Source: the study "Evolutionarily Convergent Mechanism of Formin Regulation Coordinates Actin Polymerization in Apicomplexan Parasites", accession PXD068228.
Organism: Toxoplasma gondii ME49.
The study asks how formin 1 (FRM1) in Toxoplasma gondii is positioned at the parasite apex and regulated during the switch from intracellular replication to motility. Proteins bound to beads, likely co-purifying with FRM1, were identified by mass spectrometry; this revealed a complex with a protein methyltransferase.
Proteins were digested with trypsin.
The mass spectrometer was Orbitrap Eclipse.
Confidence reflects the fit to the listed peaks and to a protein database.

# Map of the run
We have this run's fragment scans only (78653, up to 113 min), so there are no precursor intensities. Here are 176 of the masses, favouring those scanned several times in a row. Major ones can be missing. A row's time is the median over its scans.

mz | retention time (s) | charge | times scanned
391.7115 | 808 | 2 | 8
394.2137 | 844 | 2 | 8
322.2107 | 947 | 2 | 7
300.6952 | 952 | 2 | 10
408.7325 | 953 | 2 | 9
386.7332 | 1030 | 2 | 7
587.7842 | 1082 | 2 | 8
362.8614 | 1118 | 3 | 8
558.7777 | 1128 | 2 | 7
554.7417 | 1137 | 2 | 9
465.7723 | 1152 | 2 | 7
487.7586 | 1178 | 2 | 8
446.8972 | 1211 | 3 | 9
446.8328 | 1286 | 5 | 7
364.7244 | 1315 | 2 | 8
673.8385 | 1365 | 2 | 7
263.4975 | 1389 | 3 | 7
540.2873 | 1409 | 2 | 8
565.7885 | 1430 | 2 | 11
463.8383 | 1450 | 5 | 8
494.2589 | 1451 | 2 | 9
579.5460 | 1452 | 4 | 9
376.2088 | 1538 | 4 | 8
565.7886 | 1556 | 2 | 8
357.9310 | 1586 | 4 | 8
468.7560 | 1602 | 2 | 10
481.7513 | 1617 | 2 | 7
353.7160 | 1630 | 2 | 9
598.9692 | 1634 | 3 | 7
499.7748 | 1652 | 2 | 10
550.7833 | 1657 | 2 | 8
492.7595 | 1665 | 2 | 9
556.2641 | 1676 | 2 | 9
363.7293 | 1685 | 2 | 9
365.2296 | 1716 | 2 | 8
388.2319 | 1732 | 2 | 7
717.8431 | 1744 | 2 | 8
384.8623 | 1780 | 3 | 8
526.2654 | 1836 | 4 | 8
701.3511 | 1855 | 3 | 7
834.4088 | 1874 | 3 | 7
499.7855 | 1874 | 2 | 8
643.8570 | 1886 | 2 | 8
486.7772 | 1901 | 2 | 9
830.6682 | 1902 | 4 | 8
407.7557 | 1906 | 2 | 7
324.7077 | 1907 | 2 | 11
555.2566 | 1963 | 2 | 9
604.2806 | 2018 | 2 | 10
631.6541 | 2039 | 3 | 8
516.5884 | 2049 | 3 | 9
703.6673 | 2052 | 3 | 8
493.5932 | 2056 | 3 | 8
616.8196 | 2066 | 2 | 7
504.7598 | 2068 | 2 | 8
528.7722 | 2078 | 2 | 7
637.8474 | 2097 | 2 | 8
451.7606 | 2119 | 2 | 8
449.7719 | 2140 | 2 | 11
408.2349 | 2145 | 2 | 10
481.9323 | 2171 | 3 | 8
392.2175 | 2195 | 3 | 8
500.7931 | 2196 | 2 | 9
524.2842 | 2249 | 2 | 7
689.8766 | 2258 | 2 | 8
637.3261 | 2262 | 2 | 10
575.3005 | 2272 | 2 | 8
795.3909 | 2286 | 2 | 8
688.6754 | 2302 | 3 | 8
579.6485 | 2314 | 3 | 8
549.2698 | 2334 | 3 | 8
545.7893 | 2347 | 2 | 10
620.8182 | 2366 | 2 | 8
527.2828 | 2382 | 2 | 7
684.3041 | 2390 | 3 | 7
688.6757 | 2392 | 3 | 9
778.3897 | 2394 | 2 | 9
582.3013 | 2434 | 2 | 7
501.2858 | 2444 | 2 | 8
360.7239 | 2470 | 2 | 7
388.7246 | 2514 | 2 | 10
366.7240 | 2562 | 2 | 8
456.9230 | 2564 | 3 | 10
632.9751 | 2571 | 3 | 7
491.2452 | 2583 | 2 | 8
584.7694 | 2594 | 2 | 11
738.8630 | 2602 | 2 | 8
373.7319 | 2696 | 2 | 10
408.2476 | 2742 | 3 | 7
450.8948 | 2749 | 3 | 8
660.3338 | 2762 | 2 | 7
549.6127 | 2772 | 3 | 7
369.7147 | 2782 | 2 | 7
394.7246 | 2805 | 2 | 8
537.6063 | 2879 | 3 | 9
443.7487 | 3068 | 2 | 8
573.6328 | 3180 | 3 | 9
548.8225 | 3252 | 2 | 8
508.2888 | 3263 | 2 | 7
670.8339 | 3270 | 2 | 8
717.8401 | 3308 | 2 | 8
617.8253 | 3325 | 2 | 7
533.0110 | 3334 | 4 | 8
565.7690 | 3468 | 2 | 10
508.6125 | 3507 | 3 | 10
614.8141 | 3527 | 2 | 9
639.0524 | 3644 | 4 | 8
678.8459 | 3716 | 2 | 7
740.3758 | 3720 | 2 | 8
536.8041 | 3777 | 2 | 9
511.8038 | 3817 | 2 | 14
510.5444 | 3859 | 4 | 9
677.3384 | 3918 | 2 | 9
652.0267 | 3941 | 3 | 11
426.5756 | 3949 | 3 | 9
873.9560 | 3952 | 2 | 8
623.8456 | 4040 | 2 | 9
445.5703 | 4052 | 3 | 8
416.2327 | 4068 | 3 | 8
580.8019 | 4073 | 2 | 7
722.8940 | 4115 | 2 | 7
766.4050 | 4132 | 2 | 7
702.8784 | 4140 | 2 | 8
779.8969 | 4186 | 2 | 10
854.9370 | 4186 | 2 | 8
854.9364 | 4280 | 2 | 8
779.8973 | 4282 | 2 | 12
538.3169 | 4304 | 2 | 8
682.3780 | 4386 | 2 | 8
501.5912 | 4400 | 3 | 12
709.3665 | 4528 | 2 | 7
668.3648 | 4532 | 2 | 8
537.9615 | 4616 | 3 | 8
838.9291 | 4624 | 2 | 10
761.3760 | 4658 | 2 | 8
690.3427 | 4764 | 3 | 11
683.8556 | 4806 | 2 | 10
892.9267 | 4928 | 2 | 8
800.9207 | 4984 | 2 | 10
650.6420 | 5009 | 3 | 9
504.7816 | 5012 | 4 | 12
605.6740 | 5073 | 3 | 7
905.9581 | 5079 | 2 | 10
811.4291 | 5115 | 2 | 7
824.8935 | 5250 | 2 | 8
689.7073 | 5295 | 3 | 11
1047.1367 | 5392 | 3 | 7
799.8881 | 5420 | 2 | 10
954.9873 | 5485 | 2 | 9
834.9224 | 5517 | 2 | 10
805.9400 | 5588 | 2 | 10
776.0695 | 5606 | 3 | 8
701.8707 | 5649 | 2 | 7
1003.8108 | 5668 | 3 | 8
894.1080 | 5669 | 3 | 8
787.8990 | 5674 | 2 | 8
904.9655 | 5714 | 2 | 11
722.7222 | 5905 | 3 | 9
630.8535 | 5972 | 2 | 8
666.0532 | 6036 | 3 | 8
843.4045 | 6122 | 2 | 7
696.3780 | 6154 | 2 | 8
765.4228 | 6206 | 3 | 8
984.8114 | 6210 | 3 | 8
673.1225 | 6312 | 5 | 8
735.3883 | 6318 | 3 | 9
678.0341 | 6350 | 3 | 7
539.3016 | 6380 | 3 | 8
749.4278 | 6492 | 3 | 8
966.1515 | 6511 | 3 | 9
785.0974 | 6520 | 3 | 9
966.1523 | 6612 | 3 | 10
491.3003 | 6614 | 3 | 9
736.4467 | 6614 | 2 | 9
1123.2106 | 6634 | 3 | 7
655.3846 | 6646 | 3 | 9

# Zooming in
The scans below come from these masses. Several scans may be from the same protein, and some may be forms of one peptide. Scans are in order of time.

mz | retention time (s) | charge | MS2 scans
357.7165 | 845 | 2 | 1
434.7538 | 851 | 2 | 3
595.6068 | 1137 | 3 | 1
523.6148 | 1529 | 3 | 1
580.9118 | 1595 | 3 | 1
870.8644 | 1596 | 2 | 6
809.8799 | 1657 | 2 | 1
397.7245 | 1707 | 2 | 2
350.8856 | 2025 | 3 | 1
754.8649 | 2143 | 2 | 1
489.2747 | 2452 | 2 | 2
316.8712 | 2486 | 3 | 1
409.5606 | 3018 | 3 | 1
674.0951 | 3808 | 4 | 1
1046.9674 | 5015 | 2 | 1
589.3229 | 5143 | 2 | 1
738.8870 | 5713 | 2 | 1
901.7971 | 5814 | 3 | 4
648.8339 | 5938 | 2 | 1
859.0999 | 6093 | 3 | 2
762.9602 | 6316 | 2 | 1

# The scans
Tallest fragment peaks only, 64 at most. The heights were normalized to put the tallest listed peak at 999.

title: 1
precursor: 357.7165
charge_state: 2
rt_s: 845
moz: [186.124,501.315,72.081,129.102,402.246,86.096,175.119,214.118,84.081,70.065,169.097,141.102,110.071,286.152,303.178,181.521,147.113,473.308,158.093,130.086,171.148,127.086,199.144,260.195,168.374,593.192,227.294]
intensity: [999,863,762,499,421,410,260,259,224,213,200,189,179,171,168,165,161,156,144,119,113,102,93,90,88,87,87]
Suggested sequence: VNVVGAR, almost certain
Interpreted peaks:
186.124	a2
501.315	y5
72.081	imm V
402.246	y4
175.119	y1
214.118	b2
286.152	y3-NH3
303.178	y3
158.093	y1-NH3
171.148	VV-CO internal
199.144	VV internal

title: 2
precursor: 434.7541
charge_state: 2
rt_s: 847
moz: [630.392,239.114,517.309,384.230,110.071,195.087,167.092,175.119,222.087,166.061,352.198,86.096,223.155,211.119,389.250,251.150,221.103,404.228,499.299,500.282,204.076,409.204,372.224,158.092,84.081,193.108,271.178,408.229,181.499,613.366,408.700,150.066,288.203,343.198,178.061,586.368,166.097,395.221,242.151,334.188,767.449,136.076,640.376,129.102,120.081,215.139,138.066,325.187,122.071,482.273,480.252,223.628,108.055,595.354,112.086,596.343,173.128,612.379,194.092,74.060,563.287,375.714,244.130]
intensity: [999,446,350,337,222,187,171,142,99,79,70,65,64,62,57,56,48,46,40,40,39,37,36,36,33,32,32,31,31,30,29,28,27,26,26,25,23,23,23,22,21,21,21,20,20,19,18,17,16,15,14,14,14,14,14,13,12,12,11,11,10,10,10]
Suggested sequence: THLQTLR, almost certain
Interpreted peaks:
630.392	y5
239.114	b2
517.309	y4
384.230	y6(2+)
110.071	imm H
175.119	y1
352.198	b3
86.096	imm L/I
223.155	HL-CO internal
211.119	a2
389.250	y3
251.150	HL internal
221.103	b2-H2O
499.299	y4-H2O
500.282	y4-NH3
372.224	y3-NH3
158.092	y1-NH3
271.178	y2-NH3
613.366	y5-NH3
288.203	y2
343.198	LQT internal
242.151	LQ internal
334.188	b3-H2O
767.449	y6
215.139	TL internal
325.187	LQT-H2O internal
480.252	b4
112.086	imm R-NH3
612.379	y5-H2O
74.060	a1
375.714	y6-NH3(2+)

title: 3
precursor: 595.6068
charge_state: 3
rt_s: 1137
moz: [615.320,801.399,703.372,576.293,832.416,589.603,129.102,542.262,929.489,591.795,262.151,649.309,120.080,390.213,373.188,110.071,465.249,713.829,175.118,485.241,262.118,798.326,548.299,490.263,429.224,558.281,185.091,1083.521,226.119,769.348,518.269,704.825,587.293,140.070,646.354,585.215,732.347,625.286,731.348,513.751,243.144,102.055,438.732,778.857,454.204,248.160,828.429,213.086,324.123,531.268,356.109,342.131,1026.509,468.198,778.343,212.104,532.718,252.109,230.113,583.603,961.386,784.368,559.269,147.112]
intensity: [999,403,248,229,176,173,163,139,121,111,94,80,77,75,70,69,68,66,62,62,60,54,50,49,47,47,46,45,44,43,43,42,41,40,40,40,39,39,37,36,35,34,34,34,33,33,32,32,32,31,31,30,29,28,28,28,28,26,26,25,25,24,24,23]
Suggested sequence: QTEEDVGGHEGGVVESR, almost certain
Interpreted peaks:
703.372	y7
832.416	y8
589.603	precursor-H2O(3+)
542.262	y11(2+)
591.795	y12(2+)
262.151	y2
649.309	y13(2+)
373.188	y3-H2O
110.071	imm H
713.829	y14(2+)
175.118	y1
485.241	y9(2+)
798.326	b8-H2O
490.263	y4
1083.521	y11
769.348	y15-H2O(2+)
704.825	y14-H2O(2+)
646.354	y6
585.215	b5-H2O
513.751	y10(2+)
102.055	imm E
213.086	b2-NH3
342.131	b3-NH3
1026.509	y10
468.198	b9-H2O(2+)
778.343	y15(2+)
212.104	b2-H2O
532.718	b10-H2O(2+)
252.109	GGH internal
230.113	b2

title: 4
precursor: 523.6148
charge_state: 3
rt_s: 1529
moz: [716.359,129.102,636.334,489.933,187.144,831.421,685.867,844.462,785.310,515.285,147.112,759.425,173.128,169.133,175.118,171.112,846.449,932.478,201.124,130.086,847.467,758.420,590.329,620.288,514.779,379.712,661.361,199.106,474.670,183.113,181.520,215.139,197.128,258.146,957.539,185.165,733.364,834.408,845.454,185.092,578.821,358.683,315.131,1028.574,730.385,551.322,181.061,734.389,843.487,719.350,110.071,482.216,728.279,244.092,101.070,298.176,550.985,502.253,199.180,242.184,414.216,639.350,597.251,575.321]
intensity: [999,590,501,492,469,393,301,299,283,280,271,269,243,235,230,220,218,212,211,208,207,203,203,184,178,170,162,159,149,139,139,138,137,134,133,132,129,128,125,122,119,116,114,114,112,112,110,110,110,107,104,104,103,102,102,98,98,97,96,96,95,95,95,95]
Suggested sequence: TPVDQALKPNSAAEK, almost certain
Interpreted peaks:
716.359	y7
129.102	y1-H2O
636.334	y12(2+)
489.933	y14(3+)
685.867	y13(2+)
844.462	y8
147.112	y1
171.112	a2
130.086	y1-NH3
199.106	b2
258.146	y2-H2O
957.539	y9
578.821	y11(2+)
358.683	y7(2+)
315.131	DQA internal
1028.574	y10
734.389	y14(2+)
101.070	imm Q
298.176	b3
414.216	y8-NH3(2+)
Probable co-eluting peptide: LSSPATLNSR/2 at m/z 523.29, with y1 175.118, b2 201.124, y5 590.329, y6 661.361, y7 758.420, y8 845.454, y9 932.478

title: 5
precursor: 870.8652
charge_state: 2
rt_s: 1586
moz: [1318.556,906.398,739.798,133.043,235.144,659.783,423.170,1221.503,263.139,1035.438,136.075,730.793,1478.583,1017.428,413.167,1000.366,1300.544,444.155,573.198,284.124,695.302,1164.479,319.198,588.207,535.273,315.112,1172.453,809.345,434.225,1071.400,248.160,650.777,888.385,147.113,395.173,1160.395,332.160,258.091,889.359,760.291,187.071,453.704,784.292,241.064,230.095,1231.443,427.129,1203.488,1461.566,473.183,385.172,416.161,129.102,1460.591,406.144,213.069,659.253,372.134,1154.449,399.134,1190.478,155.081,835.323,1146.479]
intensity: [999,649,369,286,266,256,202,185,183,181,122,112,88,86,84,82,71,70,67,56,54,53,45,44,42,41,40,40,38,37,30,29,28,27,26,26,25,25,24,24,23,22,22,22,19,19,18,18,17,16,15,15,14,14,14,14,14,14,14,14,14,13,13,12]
Suggested sequence: YVC[+57.0215]PGEEPNC[+57.0215]TDATK, almost certain
Interpreted peaks:
1318.556	y12
906.398	y8
739.798	y13(2+)
133.043	imm C(cam)
235.144	a2
659.783	y12(2+)
423.170	b3
1221.503	y11
263.139	b2
1035.438	y9
136.075	imm Y
730.793	y13-H2O(2+)
1478.583	y13
1017.428	y9-H2O
413.167	PGEE internal
1300.544	y12-H2O
444.155	C[+57.0215]PGE internal
284.124	PGE internal
695.302	y6
1164.479	y10
319.198	y3
588.207	PNC[+57.0215]TD internal
535.273	y5
315.112	C[+57.0215]PG internal
809.345	y7
434.225	y4
248.160	y2
650.777	y12-H2O(2+)
888.385	y8-H2O
147.113	y1
395.173	a3
258.091	C[+57.0215]P internal
187.071	GE internal
453.704	y8(2+)
230.095	C[+57.0215]P-CO internal
1203.488	y11-H2O
1461.566	y13-NH3
473.183	PNC[+57.0215]T internal
129.102	y1-H2O
372.134	PNC[+57.0215] internal
155.081	PG internal
835.323	b7
1146.479	y10-H2O

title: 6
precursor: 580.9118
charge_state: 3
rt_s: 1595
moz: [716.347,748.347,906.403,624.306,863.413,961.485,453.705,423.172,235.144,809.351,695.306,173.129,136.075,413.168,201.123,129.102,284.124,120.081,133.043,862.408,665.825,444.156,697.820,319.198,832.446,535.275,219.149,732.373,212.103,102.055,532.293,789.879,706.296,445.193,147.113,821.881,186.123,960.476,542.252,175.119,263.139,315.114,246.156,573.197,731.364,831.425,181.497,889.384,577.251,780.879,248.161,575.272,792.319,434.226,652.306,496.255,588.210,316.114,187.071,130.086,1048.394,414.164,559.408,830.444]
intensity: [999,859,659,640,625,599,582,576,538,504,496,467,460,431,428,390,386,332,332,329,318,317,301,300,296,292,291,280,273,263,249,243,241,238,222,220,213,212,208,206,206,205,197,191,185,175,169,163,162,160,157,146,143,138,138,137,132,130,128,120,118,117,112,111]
Same neutral mass as scan 5, at another charge and at about the same time. Shared peaks include scan 5's y2, y3, y4, y5, y6, y7, y8 and y8(2+).
Suggested sequence: YVC[+57.0215]PGEEPNC[+57.0215]TDATK, almost certain
Interpreted peaks:
906.403	y8
453.705	y8(2+)
423.172	b3
235.144	a2
809.351	y7
695.306	y6
136.075	imm Y
413.168	PGEE internal
129.102	y1-H2O
284.124	PGE internal
133.043	imm C(cam)
444.156	C[+57.0215]PGE internal
319.198	y3
535.275	y5
102.055	imm E
706.296	b6
445.193	y8-NH3(2+)
147.113	y1
263.139	b2
315.114	C[+57.0215]PG internal
889.384	y8-NH3
577.251	b5
248.161	y2
792.319	y7-NH3
434.226	y4
588.210	PNC[+57.0215]TD internal
316.114	GEE internal
130.086	y1-NH3

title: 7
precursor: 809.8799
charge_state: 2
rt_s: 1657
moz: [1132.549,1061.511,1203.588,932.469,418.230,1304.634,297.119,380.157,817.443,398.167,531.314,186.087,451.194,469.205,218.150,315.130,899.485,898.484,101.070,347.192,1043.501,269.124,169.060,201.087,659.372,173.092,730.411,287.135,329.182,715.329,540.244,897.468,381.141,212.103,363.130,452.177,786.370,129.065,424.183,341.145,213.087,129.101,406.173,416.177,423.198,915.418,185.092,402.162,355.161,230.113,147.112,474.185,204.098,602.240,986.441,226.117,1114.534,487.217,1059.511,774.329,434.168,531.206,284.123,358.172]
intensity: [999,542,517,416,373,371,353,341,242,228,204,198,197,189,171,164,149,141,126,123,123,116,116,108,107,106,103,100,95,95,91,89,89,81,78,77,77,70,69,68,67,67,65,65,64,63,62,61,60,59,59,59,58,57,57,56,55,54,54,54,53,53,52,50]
Suggested sequence: EGQTAAEDSAQIAEAK, almost certain
Interpreted peaks:
1132.549	y11
1061.511	y10
1203.588	y12
932.469	y9
418.230	y4
1304.634	y13
297.119	b3-H2O
817.443	y8
398.167	b4-H2O
531.314	y5
186.087	GQ internal
469.205	b5-H2O
218.150	y2
315.130	b3
101.070	imm Q
347.192	y3
1043.501	y10-H2O
169.060	b2-H2O
201.087	AE internal
659.372	y6
173.092	TA internal
730.411	y7
287.135	a3
329.182	y3-H2O
540.244	b6-H2O
212.103	QT-H2O internal
129.101	y1-H2O
416.177	b4
402.162	DSAQ internal
230.113	QT internal
147.112	y1
1114.534	y11-H2O
487.217	b5
358.172	GQTA internal

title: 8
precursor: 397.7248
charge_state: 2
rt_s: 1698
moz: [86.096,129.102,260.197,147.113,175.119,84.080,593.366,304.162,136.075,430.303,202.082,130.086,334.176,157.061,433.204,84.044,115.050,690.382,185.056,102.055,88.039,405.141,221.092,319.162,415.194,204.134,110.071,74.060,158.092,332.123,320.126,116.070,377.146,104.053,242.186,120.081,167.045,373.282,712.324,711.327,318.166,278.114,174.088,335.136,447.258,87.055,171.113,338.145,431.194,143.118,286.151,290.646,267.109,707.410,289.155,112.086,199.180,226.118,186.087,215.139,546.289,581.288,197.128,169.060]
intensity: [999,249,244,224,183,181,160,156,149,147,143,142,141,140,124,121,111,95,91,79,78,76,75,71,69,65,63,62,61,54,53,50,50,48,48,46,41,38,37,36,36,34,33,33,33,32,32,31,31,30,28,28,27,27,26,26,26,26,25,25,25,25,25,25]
Suggested sequence: SNYGILK, almost certain
Interpreted peaks:
86.096	imm L/I
129.102	y1-H2O
260.197	y2
147.113	y1
84.080	imm K-NH3
593.366	y5
136.075	imm Y
430.303	y4
202.082	b2
130.086	y1-NH3
334.176	YGI internal
690.382	y6-NH3
185.056	b2-NH3
405.141	b4-NH3
221.092	YG internal
242.186	y2-H2O
373.282	y3
278.114	NY internal
174.088	a2
335.136	NYG internal
447.258	YGIL internal
87.055	imm N
171.113	GI internal
143.118	GI-CO internal
707.410	y6

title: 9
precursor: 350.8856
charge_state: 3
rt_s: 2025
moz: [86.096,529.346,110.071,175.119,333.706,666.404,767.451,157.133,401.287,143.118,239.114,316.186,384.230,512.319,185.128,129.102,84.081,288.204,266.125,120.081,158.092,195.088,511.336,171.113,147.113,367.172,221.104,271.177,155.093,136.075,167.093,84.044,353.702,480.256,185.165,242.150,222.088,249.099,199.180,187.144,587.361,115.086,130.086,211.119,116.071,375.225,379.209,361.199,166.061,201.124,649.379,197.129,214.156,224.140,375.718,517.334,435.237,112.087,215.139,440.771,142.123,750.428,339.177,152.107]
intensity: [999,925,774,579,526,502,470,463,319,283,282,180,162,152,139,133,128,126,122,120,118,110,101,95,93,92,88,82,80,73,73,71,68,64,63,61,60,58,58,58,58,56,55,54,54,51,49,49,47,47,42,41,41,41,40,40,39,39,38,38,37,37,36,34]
Suggested sequence: VALTHQLLR, almost certain
Interpreted peaks:
86.096	imm L/I
529.346	y4
110.071	imm H
175.119	y1
333.706	y5(2+)
666.404	y5
767.451	y6
157.133	AL-CO internal
401.287	y3
143.118	a2
239.114	TH internal
384.230	y6(2+)
512.319	y4-NH3
185.128	AL internal
288.204	y2
266.125	HQ internal
158.092	y1-NH3
511.336	y4-H2O
171.113	b2
367.172	THQ internal
221.104	TH-H2O internal
271.177	y2-NH3
84.044	imm Q-NH3
480.256	LTHQ internal
242.150	QL internal
187.144	LT-CO internal
211.119	TH-CO internal
375.225	y6-H2O(2+)
379.209	HQL internal
649.379	y5-NH3
197.129	LT-H2O internal
214.156	QL-CO internal
375.718	y6-NH3(2+)
112.087	imm R-NH3
215.139	LT internal
440.771	y7(2+)
750.428	y6-NH3

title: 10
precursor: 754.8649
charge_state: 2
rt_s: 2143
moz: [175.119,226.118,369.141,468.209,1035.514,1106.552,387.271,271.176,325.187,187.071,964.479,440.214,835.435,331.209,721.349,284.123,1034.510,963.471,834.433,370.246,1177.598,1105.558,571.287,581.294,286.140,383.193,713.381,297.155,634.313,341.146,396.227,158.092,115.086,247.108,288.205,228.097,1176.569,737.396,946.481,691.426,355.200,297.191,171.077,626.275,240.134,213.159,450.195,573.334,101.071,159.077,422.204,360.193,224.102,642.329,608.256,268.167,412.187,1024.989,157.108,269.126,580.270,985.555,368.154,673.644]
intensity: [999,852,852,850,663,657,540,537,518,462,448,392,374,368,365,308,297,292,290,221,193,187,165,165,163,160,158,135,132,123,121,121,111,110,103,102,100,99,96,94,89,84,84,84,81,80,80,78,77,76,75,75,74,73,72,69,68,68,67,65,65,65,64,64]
Suggested sequence: GSTSAAAELSSTDGVR, almost certain
Interpreted peaks:
175.119	y1
331.209	y3
721.349	y7
1034.510	y10
963.471	y9
834.433	y8
1105.558	y11
634.313	y6
158.092	y1-NH3
228.097	b3-H2O
1176.569	y12
157.108	y1-H2O

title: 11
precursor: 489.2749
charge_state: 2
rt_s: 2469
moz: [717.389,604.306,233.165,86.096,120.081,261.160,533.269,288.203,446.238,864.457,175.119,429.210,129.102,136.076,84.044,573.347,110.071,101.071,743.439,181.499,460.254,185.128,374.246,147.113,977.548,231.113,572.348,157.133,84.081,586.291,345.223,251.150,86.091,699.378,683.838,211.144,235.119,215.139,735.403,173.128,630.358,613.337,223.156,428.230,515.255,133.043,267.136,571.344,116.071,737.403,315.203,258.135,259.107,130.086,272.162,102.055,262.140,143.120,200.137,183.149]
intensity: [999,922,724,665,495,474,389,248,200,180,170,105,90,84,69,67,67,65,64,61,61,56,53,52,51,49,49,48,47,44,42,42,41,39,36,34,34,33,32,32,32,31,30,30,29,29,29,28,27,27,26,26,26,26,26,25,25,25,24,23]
Suggested sequence: LFIASPSSR, almost certain
Interpreted peaks:
717.389	y7
604.306	y6
233.165	a2
86.096	imm L/I
120.081	imm F
261.160	b2
533.269	y5
446.238	y4
864.457	y8
175.119	y1
429.210	y4-NH3
185.128	IA internal
374.246	b3
977.548	precursor
157.133	IA-CO internal
586.291	y6-H2O
699.378	y7-H2O
428.230	y4-H2O
515.255	y5-H2O
267.136	y5(2+)
258.135	y5-H2O(2+)
272.162	IAS internal

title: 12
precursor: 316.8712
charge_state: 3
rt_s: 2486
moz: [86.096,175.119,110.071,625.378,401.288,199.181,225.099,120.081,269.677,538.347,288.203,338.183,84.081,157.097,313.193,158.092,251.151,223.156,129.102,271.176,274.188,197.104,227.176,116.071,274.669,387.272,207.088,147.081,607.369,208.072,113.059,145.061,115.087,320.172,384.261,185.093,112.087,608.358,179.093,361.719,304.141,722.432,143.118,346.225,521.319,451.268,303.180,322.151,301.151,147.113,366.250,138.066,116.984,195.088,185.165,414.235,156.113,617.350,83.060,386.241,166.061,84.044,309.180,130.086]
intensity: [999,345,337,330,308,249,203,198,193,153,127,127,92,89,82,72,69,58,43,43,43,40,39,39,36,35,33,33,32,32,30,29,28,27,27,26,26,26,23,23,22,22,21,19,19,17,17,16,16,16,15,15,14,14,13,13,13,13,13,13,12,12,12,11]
Suggested sequence: LLPSHLLR, almost certain
Interpreted peaks:
86.096	imm L/I
175.119	y1
110.071	imm H
625.378	y5
401.288	y3
199.181	a2
225.099	SH internal
269.677	y4(2+)
538.347	y4
288.203	y2
338.183	SHL internal
157.097	PS-CO internal
313.193	y5(2+)
158.092	y1-NH3
251.151	HL internal
223.156	HL-CO internal
271.176	y2-NH3
197.104	SH-CO internal
227.176	b2
207.088	SH-H2O internal
607.369	y5-H2O
320.172	SHL-H2O internal
384.261	y3-NH3
185.093	PS internal
112.087	imm R-NH3
608.358	y5-NH3
361.719	y6(2+)
304.141	PSH-H2O internal
722.432	y6
521.319	y4-NH3
451.268	SHLL internal
322.151	PSH internal

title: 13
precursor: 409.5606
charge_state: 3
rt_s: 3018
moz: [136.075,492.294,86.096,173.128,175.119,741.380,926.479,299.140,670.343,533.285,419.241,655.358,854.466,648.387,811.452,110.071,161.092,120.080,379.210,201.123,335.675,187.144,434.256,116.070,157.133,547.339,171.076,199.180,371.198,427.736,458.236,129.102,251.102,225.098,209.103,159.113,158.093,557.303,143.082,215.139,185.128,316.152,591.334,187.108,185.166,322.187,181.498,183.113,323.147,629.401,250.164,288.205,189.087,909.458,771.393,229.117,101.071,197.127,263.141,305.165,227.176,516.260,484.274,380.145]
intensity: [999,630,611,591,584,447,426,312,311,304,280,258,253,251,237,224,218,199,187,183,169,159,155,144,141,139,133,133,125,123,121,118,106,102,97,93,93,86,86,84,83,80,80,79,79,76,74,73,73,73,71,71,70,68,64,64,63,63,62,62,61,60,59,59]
Suggested sequence: TSALLAHNPFR, almost certain
Interpreted peaks:
86.096	imm L/I
175.119	y1
741.380	y6
670.343	y5
533.285	y4
419.241	y3
854.466	y7
110.071	imm H
161.092	a2
120.080	imm F
335.675	y5(2+)
171.076	b2-H2O
371.198	y6(2+)
427.736	y7(2+)
158.093	y1-NH3
322.187	y2
323.147	AHN internal
189.087	b2
305.165	y2-NH3
516.260	y4-NH3
484.274	y8(2+)

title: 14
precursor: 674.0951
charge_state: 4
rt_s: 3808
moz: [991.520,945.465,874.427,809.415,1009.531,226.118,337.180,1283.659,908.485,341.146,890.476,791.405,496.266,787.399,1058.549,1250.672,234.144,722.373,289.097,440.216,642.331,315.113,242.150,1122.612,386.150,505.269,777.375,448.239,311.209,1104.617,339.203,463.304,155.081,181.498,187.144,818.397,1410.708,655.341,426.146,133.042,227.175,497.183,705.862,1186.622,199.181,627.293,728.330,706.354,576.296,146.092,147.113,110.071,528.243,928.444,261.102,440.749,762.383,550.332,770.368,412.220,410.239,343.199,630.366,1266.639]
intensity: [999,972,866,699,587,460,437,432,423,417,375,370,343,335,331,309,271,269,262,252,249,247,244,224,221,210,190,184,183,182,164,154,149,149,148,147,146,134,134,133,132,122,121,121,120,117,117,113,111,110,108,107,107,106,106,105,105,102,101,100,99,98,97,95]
Suggested sequence: ILVHSGDSVTIQC[+57.0215]PGAIASNPQDVSK, almost certain
Interpreted peaks:
991.520	b10-H2O
945.465	y9
874.427	y8
809.415	b8
1009.531	b10
226.118	PQ internal
337.180	y6(2+)
1283.659	y13
908.485	b9
341.146	PQD internal
890.476	b9-H2O
791.405	b8-H2O
496.266	b10-H2O(2+)
787.399	y7
1058.549	y10
1250.672	b12
234.144	y2
722.373	b7
289.097	QC[+57.0215] internal
440.216	PQDV internal
642.331	y13(2+)
315.113	C[+57.0215]PG internal
242.150	IQ internal
1122.612	b11
386.150	QC[+57.0215]P internal
505.269	b10(2+)
777.375	y15-H2O(2+)
448.239	y4
1104.617	b11-H2O
339.203	PGAI internal
463.304	b4
155.081	PG internal
1410.708	b13
655.341	y6-H2O
133.042	imm C(cam)
227.175	b2
705.862	b13(2+)
1186.622	y12
199.181	a2
576.296	y5
147.113	y1
110.071	imm H
928.444	y9-NH3
261.102	QC[+57.0215]-CO internal
550.332	b5
770.368	y7-NH3
410.239	PGAIA internal
343.199	TIQ internal
1266.639	y13-NH3

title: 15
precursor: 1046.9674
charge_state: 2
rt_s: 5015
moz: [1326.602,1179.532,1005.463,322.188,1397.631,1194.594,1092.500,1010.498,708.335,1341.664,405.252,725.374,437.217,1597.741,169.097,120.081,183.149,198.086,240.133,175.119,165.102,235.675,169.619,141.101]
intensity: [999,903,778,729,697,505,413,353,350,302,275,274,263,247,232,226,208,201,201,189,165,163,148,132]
Suggested sequence: FC[+57.0215]STSLAFSSPAEGVDDFR, almost certain
Interpreted peaks:
1326.602	y12
1179.532	y11
1005.463	y9
322.188	y2
1397.631	y13
1092.500	y10
708.335	y6
437.217	y3
1597.741	y15
169.097	PA internal
120.081	imm F
175.119	y1
141.101	PA-CO internal

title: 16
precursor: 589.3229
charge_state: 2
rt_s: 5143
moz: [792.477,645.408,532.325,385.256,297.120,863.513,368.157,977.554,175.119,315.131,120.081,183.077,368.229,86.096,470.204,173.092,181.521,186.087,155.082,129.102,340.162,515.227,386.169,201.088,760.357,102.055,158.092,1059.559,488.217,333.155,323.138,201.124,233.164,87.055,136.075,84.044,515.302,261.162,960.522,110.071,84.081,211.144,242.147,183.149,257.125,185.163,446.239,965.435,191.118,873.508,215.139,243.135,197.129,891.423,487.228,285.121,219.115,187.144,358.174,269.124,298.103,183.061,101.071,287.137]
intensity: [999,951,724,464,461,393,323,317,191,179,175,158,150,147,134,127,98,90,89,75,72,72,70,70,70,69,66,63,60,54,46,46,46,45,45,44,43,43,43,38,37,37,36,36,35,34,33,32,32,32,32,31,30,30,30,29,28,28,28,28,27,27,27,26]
Suggested sequence: EANAFLFPLR, almost certain
Interpreted peaks:
792.477	y6
645.408	y5
532.325	y4
385.256	y3
297.120	b3-H2O
863.513	y7
368.157	b4-H2O
977.554	y8
175.119	y1
315.131	b3
120.081	imm F
183.077	b2-H2O
368.229	y3-NH3
86.096	imm L/I
173.092	a2
186.087	AN internal
515.227	b5-H2O
386.169	b4
201.088	b2
102.055	a1
158.092	y1-NH3
333.155	NAF internal
233.164	FL-CO internal
87.055	imm N
84.044	imm E-H2O
515.302	y4-NH3
261.162	FL internal
960.522	y8-NH3
211.144	PL internal
183.149	PL-CO internal
257.125	ANA internal
446.239	NAFL internal
191.118	AF-CO internal
219.115	AF internal
358.174	a4
298.103	b3-NH3
287.137	a3

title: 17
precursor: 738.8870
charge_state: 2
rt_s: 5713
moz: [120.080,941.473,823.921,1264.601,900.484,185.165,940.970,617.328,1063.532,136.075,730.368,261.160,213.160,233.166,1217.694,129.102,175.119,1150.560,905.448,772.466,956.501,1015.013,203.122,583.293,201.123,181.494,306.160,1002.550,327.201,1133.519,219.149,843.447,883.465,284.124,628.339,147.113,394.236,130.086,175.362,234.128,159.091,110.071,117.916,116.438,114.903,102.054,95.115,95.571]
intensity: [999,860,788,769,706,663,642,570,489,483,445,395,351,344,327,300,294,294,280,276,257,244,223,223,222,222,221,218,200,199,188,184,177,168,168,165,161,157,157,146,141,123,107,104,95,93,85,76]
Suggested sequence: LVNSYGLFGFMTK, highly likely
Interpreted peaks:
120.080	imm F
1264.601	y11
185.165	a2
1063.532	y9
136.075	imm Y
730.368	y6
213.160	b2
129.102	y1-H2O
1150.560	y10
583.293	y5
327.201	b3
1133.519	y10-NH3
843.447	y7
147.113	y1
130.086	y1-NH3

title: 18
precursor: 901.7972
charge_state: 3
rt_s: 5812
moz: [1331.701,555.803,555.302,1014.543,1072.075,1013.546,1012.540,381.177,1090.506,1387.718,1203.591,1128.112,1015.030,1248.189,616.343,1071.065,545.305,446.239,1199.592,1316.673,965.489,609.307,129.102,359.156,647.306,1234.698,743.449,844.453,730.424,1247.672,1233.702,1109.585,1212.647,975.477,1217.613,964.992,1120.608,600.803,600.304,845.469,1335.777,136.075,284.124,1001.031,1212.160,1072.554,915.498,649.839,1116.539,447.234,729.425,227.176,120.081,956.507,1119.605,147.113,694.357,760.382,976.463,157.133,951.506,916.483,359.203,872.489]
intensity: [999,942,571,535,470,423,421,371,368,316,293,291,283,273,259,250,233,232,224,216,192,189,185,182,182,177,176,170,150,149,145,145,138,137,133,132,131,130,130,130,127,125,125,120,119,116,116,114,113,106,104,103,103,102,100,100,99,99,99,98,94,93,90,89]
Suggested sequence: KLM[+15.9949]QLLEEDTVAILDSQLNEEQK, almost certain
Interpreted peaks:
1090.506	y9
1387.718	b12
1203.591	y10
1199.592	b10-H2O
1316.673	b11
609.307	b10(2+)
129.102	y1-H2O
647.306	y5
743.449	b6
975.477	y8
1217.613	b10
600.803	b10-NH3(2+)
600.304	b10-H2O(2+)
649.839	b11-H2O(2+)
147.113	y1
694.357	b12(2+)
760.382	y6
872.489	b7
Probable co-eluting peptide: SSSAGELLYLPIKDTNTHVILPAAPPADLAVSPSR/4 at m/z 900.99, with y3 359.203, y4 446.239, y5 545.305, y6 616.343, y7 729.425, y8 844.453, y10 1012.540

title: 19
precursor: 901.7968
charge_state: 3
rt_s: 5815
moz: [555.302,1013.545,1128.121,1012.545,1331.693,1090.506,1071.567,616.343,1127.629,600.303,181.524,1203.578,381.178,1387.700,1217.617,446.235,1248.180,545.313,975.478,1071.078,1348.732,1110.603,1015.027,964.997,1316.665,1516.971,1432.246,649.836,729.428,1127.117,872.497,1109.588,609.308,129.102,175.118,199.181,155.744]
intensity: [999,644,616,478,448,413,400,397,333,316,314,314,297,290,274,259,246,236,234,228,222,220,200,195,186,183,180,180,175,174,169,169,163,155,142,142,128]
The same precursor as scan 18 and at about the same time. Recurring here: that scan's b7, b10, b10(2+), b11, b12, y8, y9 and y10.
Suggested sequence: KLM[+15.9949]QLLEEDTVAILDSQLNEEQK, highly likely
Interpreted peaks:
1090.506	y9
600.303	b10-H2O(2+)
1203.578	y10
1387.700	b12
1217.617	b10
975.478	y8
1316.665	b11
649.836	b11-H2O(2+)
872.497	b7
609.308	b10(2+)
129.102	y1-H2O
Probable co-eluting peptide: SSSAGELLYLPIKDTNTHVILPAAPPADLAVSPSR/4 at m/z 900.99, with y1 175.118, y4 446.235, y6 616.343, y7 729.428, y10 1012.545, y14 1348.732

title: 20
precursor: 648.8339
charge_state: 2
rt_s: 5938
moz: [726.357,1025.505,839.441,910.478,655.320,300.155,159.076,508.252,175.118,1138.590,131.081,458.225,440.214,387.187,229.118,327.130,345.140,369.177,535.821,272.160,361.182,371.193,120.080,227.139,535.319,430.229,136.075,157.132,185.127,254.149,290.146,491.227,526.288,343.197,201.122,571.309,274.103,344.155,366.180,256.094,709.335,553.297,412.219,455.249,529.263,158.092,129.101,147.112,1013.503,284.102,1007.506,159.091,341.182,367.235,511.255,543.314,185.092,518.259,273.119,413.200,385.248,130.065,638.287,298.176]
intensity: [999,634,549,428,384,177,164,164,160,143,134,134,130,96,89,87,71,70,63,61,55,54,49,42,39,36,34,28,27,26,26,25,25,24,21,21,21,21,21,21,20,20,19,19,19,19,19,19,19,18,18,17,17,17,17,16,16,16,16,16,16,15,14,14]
Suggested sequence: SALDAIAFFADR, almost certain
Interpreted peaks:
726.357	y6
1025.505	y9
839.441	y7
910.478	y8
655.320	y5
300.155	ALD internal
159.076	b2
508.252	y4
175.118	y1
1138.590	y10
131.081	a2
458.225	b5
440.214	b5-H2O
387.187	b4
229.118	LD internal
369.177	b4-H2O
272.160	b3
361.182	y3
371.193	ALDA internal
120.080	imm F
430.229	a5
157.132	AL-CO internal
185.127	AL internal
254.149	b3-H2O
290.146	y2
491.227	y4-NH3
201.122	LD-CO internal
571.309	b6
344.155	y3-NH3
366.180	AFF internal
709.335	y6-NH3
553.297	b6-H2O
158.092	y1-NH3
543.314	a6
273.119	y2-NH3
638.287	y5-NH3

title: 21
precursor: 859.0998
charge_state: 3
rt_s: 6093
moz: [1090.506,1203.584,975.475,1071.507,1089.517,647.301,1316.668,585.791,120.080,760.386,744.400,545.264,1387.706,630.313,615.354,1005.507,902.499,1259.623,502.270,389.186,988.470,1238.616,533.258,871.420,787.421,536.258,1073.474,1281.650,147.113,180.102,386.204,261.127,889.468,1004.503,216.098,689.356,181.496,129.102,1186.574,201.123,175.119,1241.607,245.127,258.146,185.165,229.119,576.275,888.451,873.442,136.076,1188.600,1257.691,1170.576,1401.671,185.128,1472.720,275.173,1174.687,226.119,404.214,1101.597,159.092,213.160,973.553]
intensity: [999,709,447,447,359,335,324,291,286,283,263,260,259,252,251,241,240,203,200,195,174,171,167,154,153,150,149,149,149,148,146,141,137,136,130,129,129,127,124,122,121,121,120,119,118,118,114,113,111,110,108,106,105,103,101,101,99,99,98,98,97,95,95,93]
Relative to scan 19, the neutral mass is about 128.09 Da lighter. Shared peaks include that scan's y8, y9 and y10. Shifted by that mass: that scan's b7 to 744.400 (b6 here), b10 to 1089.517 (b9 here), b11 to 1188.600 (b10 here), b12 to 1259.623 (b11 here).
Suggested sequence: LM[+15.9949]QLLEEDTVAILDSQLNEEQK, almost certain
Interpreted peaks:
1090.506	y9
1203.584	y10
975.475	y8
1071.507	b9-H2O
1089.517	b9
647.301	y5
1316.668	y11
760.386	y6
744.400	b6
1387.706	y12
615.354	b5
1259.623	b11
502.270	b4
389.186	b3
988.470	b8
533.258	y4
871.420	y7-NH3
1073.474	y9-NH3
147.113	y1
386.204	y3-H2O
261.127	b2
216.098	SQ internal
129.102	y1-H2O
1186.574	y10-NH3
201.123	TV internal
1241.607	b11-H2O
258.146	y2-NH3
229.119	LD internal
888.451	y7
873.442	b7
1188.600	b10
1170.576	b10-H2O
185.128	AI internal
275.173	y2
404.214	y3

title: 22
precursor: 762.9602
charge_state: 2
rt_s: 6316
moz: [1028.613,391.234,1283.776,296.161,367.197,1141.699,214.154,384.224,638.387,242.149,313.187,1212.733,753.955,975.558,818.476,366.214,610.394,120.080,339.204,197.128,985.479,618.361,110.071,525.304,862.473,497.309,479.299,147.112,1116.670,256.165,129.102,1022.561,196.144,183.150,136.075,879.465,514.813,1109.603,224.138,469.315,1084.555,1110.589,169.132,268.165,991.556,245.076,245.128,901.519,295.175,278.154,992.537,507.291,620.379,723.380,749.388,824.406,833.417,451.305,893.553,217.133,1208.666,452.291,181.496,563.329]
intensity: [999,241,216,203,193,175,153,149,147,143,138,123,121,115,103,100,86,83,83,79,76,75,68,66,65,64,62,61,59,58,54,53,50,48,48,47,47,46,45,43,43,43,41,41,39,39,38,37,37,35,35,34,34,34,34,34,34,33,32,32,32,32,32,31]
Suggested sequence: QLAALPLSLGGIPFK, almost certain
Interpreted peaks:
1028.613	y10
391.234	y3
1283.776	y13
296.161	b3-NH3
367.197	b4-NH3
1141.699	y11
214.154	a2
384.224	b4
242.149	b2
313.187	b3
1212.733	y12
753.955	precursor-H2O(2+)
818.476	y8
366.214	b4-H2O
120.080	imm F
618.361	y6
525.304	PLSLGG internal
497.309	b5
479.299	b5-H2O
147.112	y1
1116.670	b12-H2O
256.165	LAA internal
129.102	y1-H2O
514.813	y10(2+)
224.138	b2-H2O
469.315	a5
268.165	GIP internal
245.128	PF internal
295.175	b3-H2O
217.133	PF-CO internal

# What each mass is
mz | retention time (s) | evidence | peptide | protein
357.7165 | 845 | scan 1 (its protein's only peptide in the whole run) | VNVVGAR | Uncharacterized protein (S8G1S5) (rests on one peptide)
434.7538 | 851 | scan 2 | THLQTLR | NTP1
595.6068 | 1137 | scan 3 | QTEEDVGGHEGGVVESR | Rhoptry protein, putative (S8EQK5)
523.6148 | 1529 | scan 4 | TPVDQALKPNSAAEK | HTH La-type RNA-binding domain-containing protein (S8G965)
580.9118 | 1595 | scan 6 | YVC[+57.0215]PGEEPNC[+57.0215]TDATK | SRS25
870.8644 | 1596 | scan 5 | YVC[+57.0215]PGEEPNC[+57.0215]TDATK | SRS25
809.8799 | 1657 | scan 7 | EGQTAAEDSAQIAEAK | HTH La-type RNA-binding domain-containing protein (S8G965)
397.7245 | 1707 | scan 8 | SNYGILK | SRS25
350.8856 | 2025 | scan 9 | VALTHQLLR | Uncharacterized protein (S8GIN8)
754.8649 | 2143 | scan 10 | GSTSAAAELSSTDGVR | Rhoptry protein, putative (S8EQK5)
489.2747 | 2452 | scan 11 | LFIASPSSR | Uncharacterized protein (S8GIN8)
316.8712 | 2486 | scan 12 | LLPSHLLR | Uncharacterized protein (S8GIN8)
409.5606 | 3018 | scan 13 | TSALLAHNPFR | Rhoptry protein, putative (S8EQK5)
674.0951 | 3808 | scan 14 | ILVHSGDSVTIQC[+57.0215]PGAIASNPQDVSK | SRS25
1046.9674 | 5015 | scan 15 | FC[+57.0215]STSLAFSSPAEGVDDFR | Uncharacterized protein (S8GIN8)
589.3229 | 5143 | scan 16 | EANAFLFPLR | Uncharacterized protein (S8GIN8)
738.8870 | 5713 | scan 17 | LVNSYGLFGFMTK | Rhoptry protein, putative (S8EQK5)
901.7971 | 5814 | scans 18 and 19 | KLM[+15.9949]QLLEEDTVAILDSQLNEEQK | NTP1
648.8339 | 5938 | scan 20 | SALDAIAFFADR | Uncharacterized protein (S8GIN8)
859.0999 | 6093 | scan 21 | LM[+15.9949]QLLEEDTVAILDSQLNEEQK | NTP1
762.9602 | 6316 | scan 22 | QLAALPLSLGGIPFK | HTH La-type RNA-binding domain-containing protein (S8G965)

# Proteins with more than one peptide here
- Scans 2, 18, 19 and 21: 3 peptides of Nucleoside-triphosphatase 2 (NTP1, Q27895). These scans cover residues 47-53 and 151-173 of its 628 residues.
- Scans 3, 10, 13 and 17: 4 peptides of Rhoptry protein, putative (TGME49_315940, S8EQK5). These scans cover residues 327-342, 767-783, 905-917 and 1000-1010 of its 1063 residues.
- Scans 4, 7 and 22: 3 peptides of HTH La-type RNA-binding domain-containing protein (TGME49_268950, S8G965). These scans cover residues 317-331, 347-361 and 522-537 of its 543 residues.
- Scans 5, 6, 8 and 14: 3 peptides of SAG-related sequence SRS25 (SRS25, S8FBZ9). These scans cover residues 44-84 and 108-114 of its 191 residues.
- Scans 9, 11, 12, 15, 16 and 20: 6 peptides of Uncharacterized protein (TGME49_269290, S8GIN8). These scans cover residues 3998-4005, 4127-4136, 4207-4225, 4269-4277, 4559-4567 and 4646-4657 of its 4668 residues.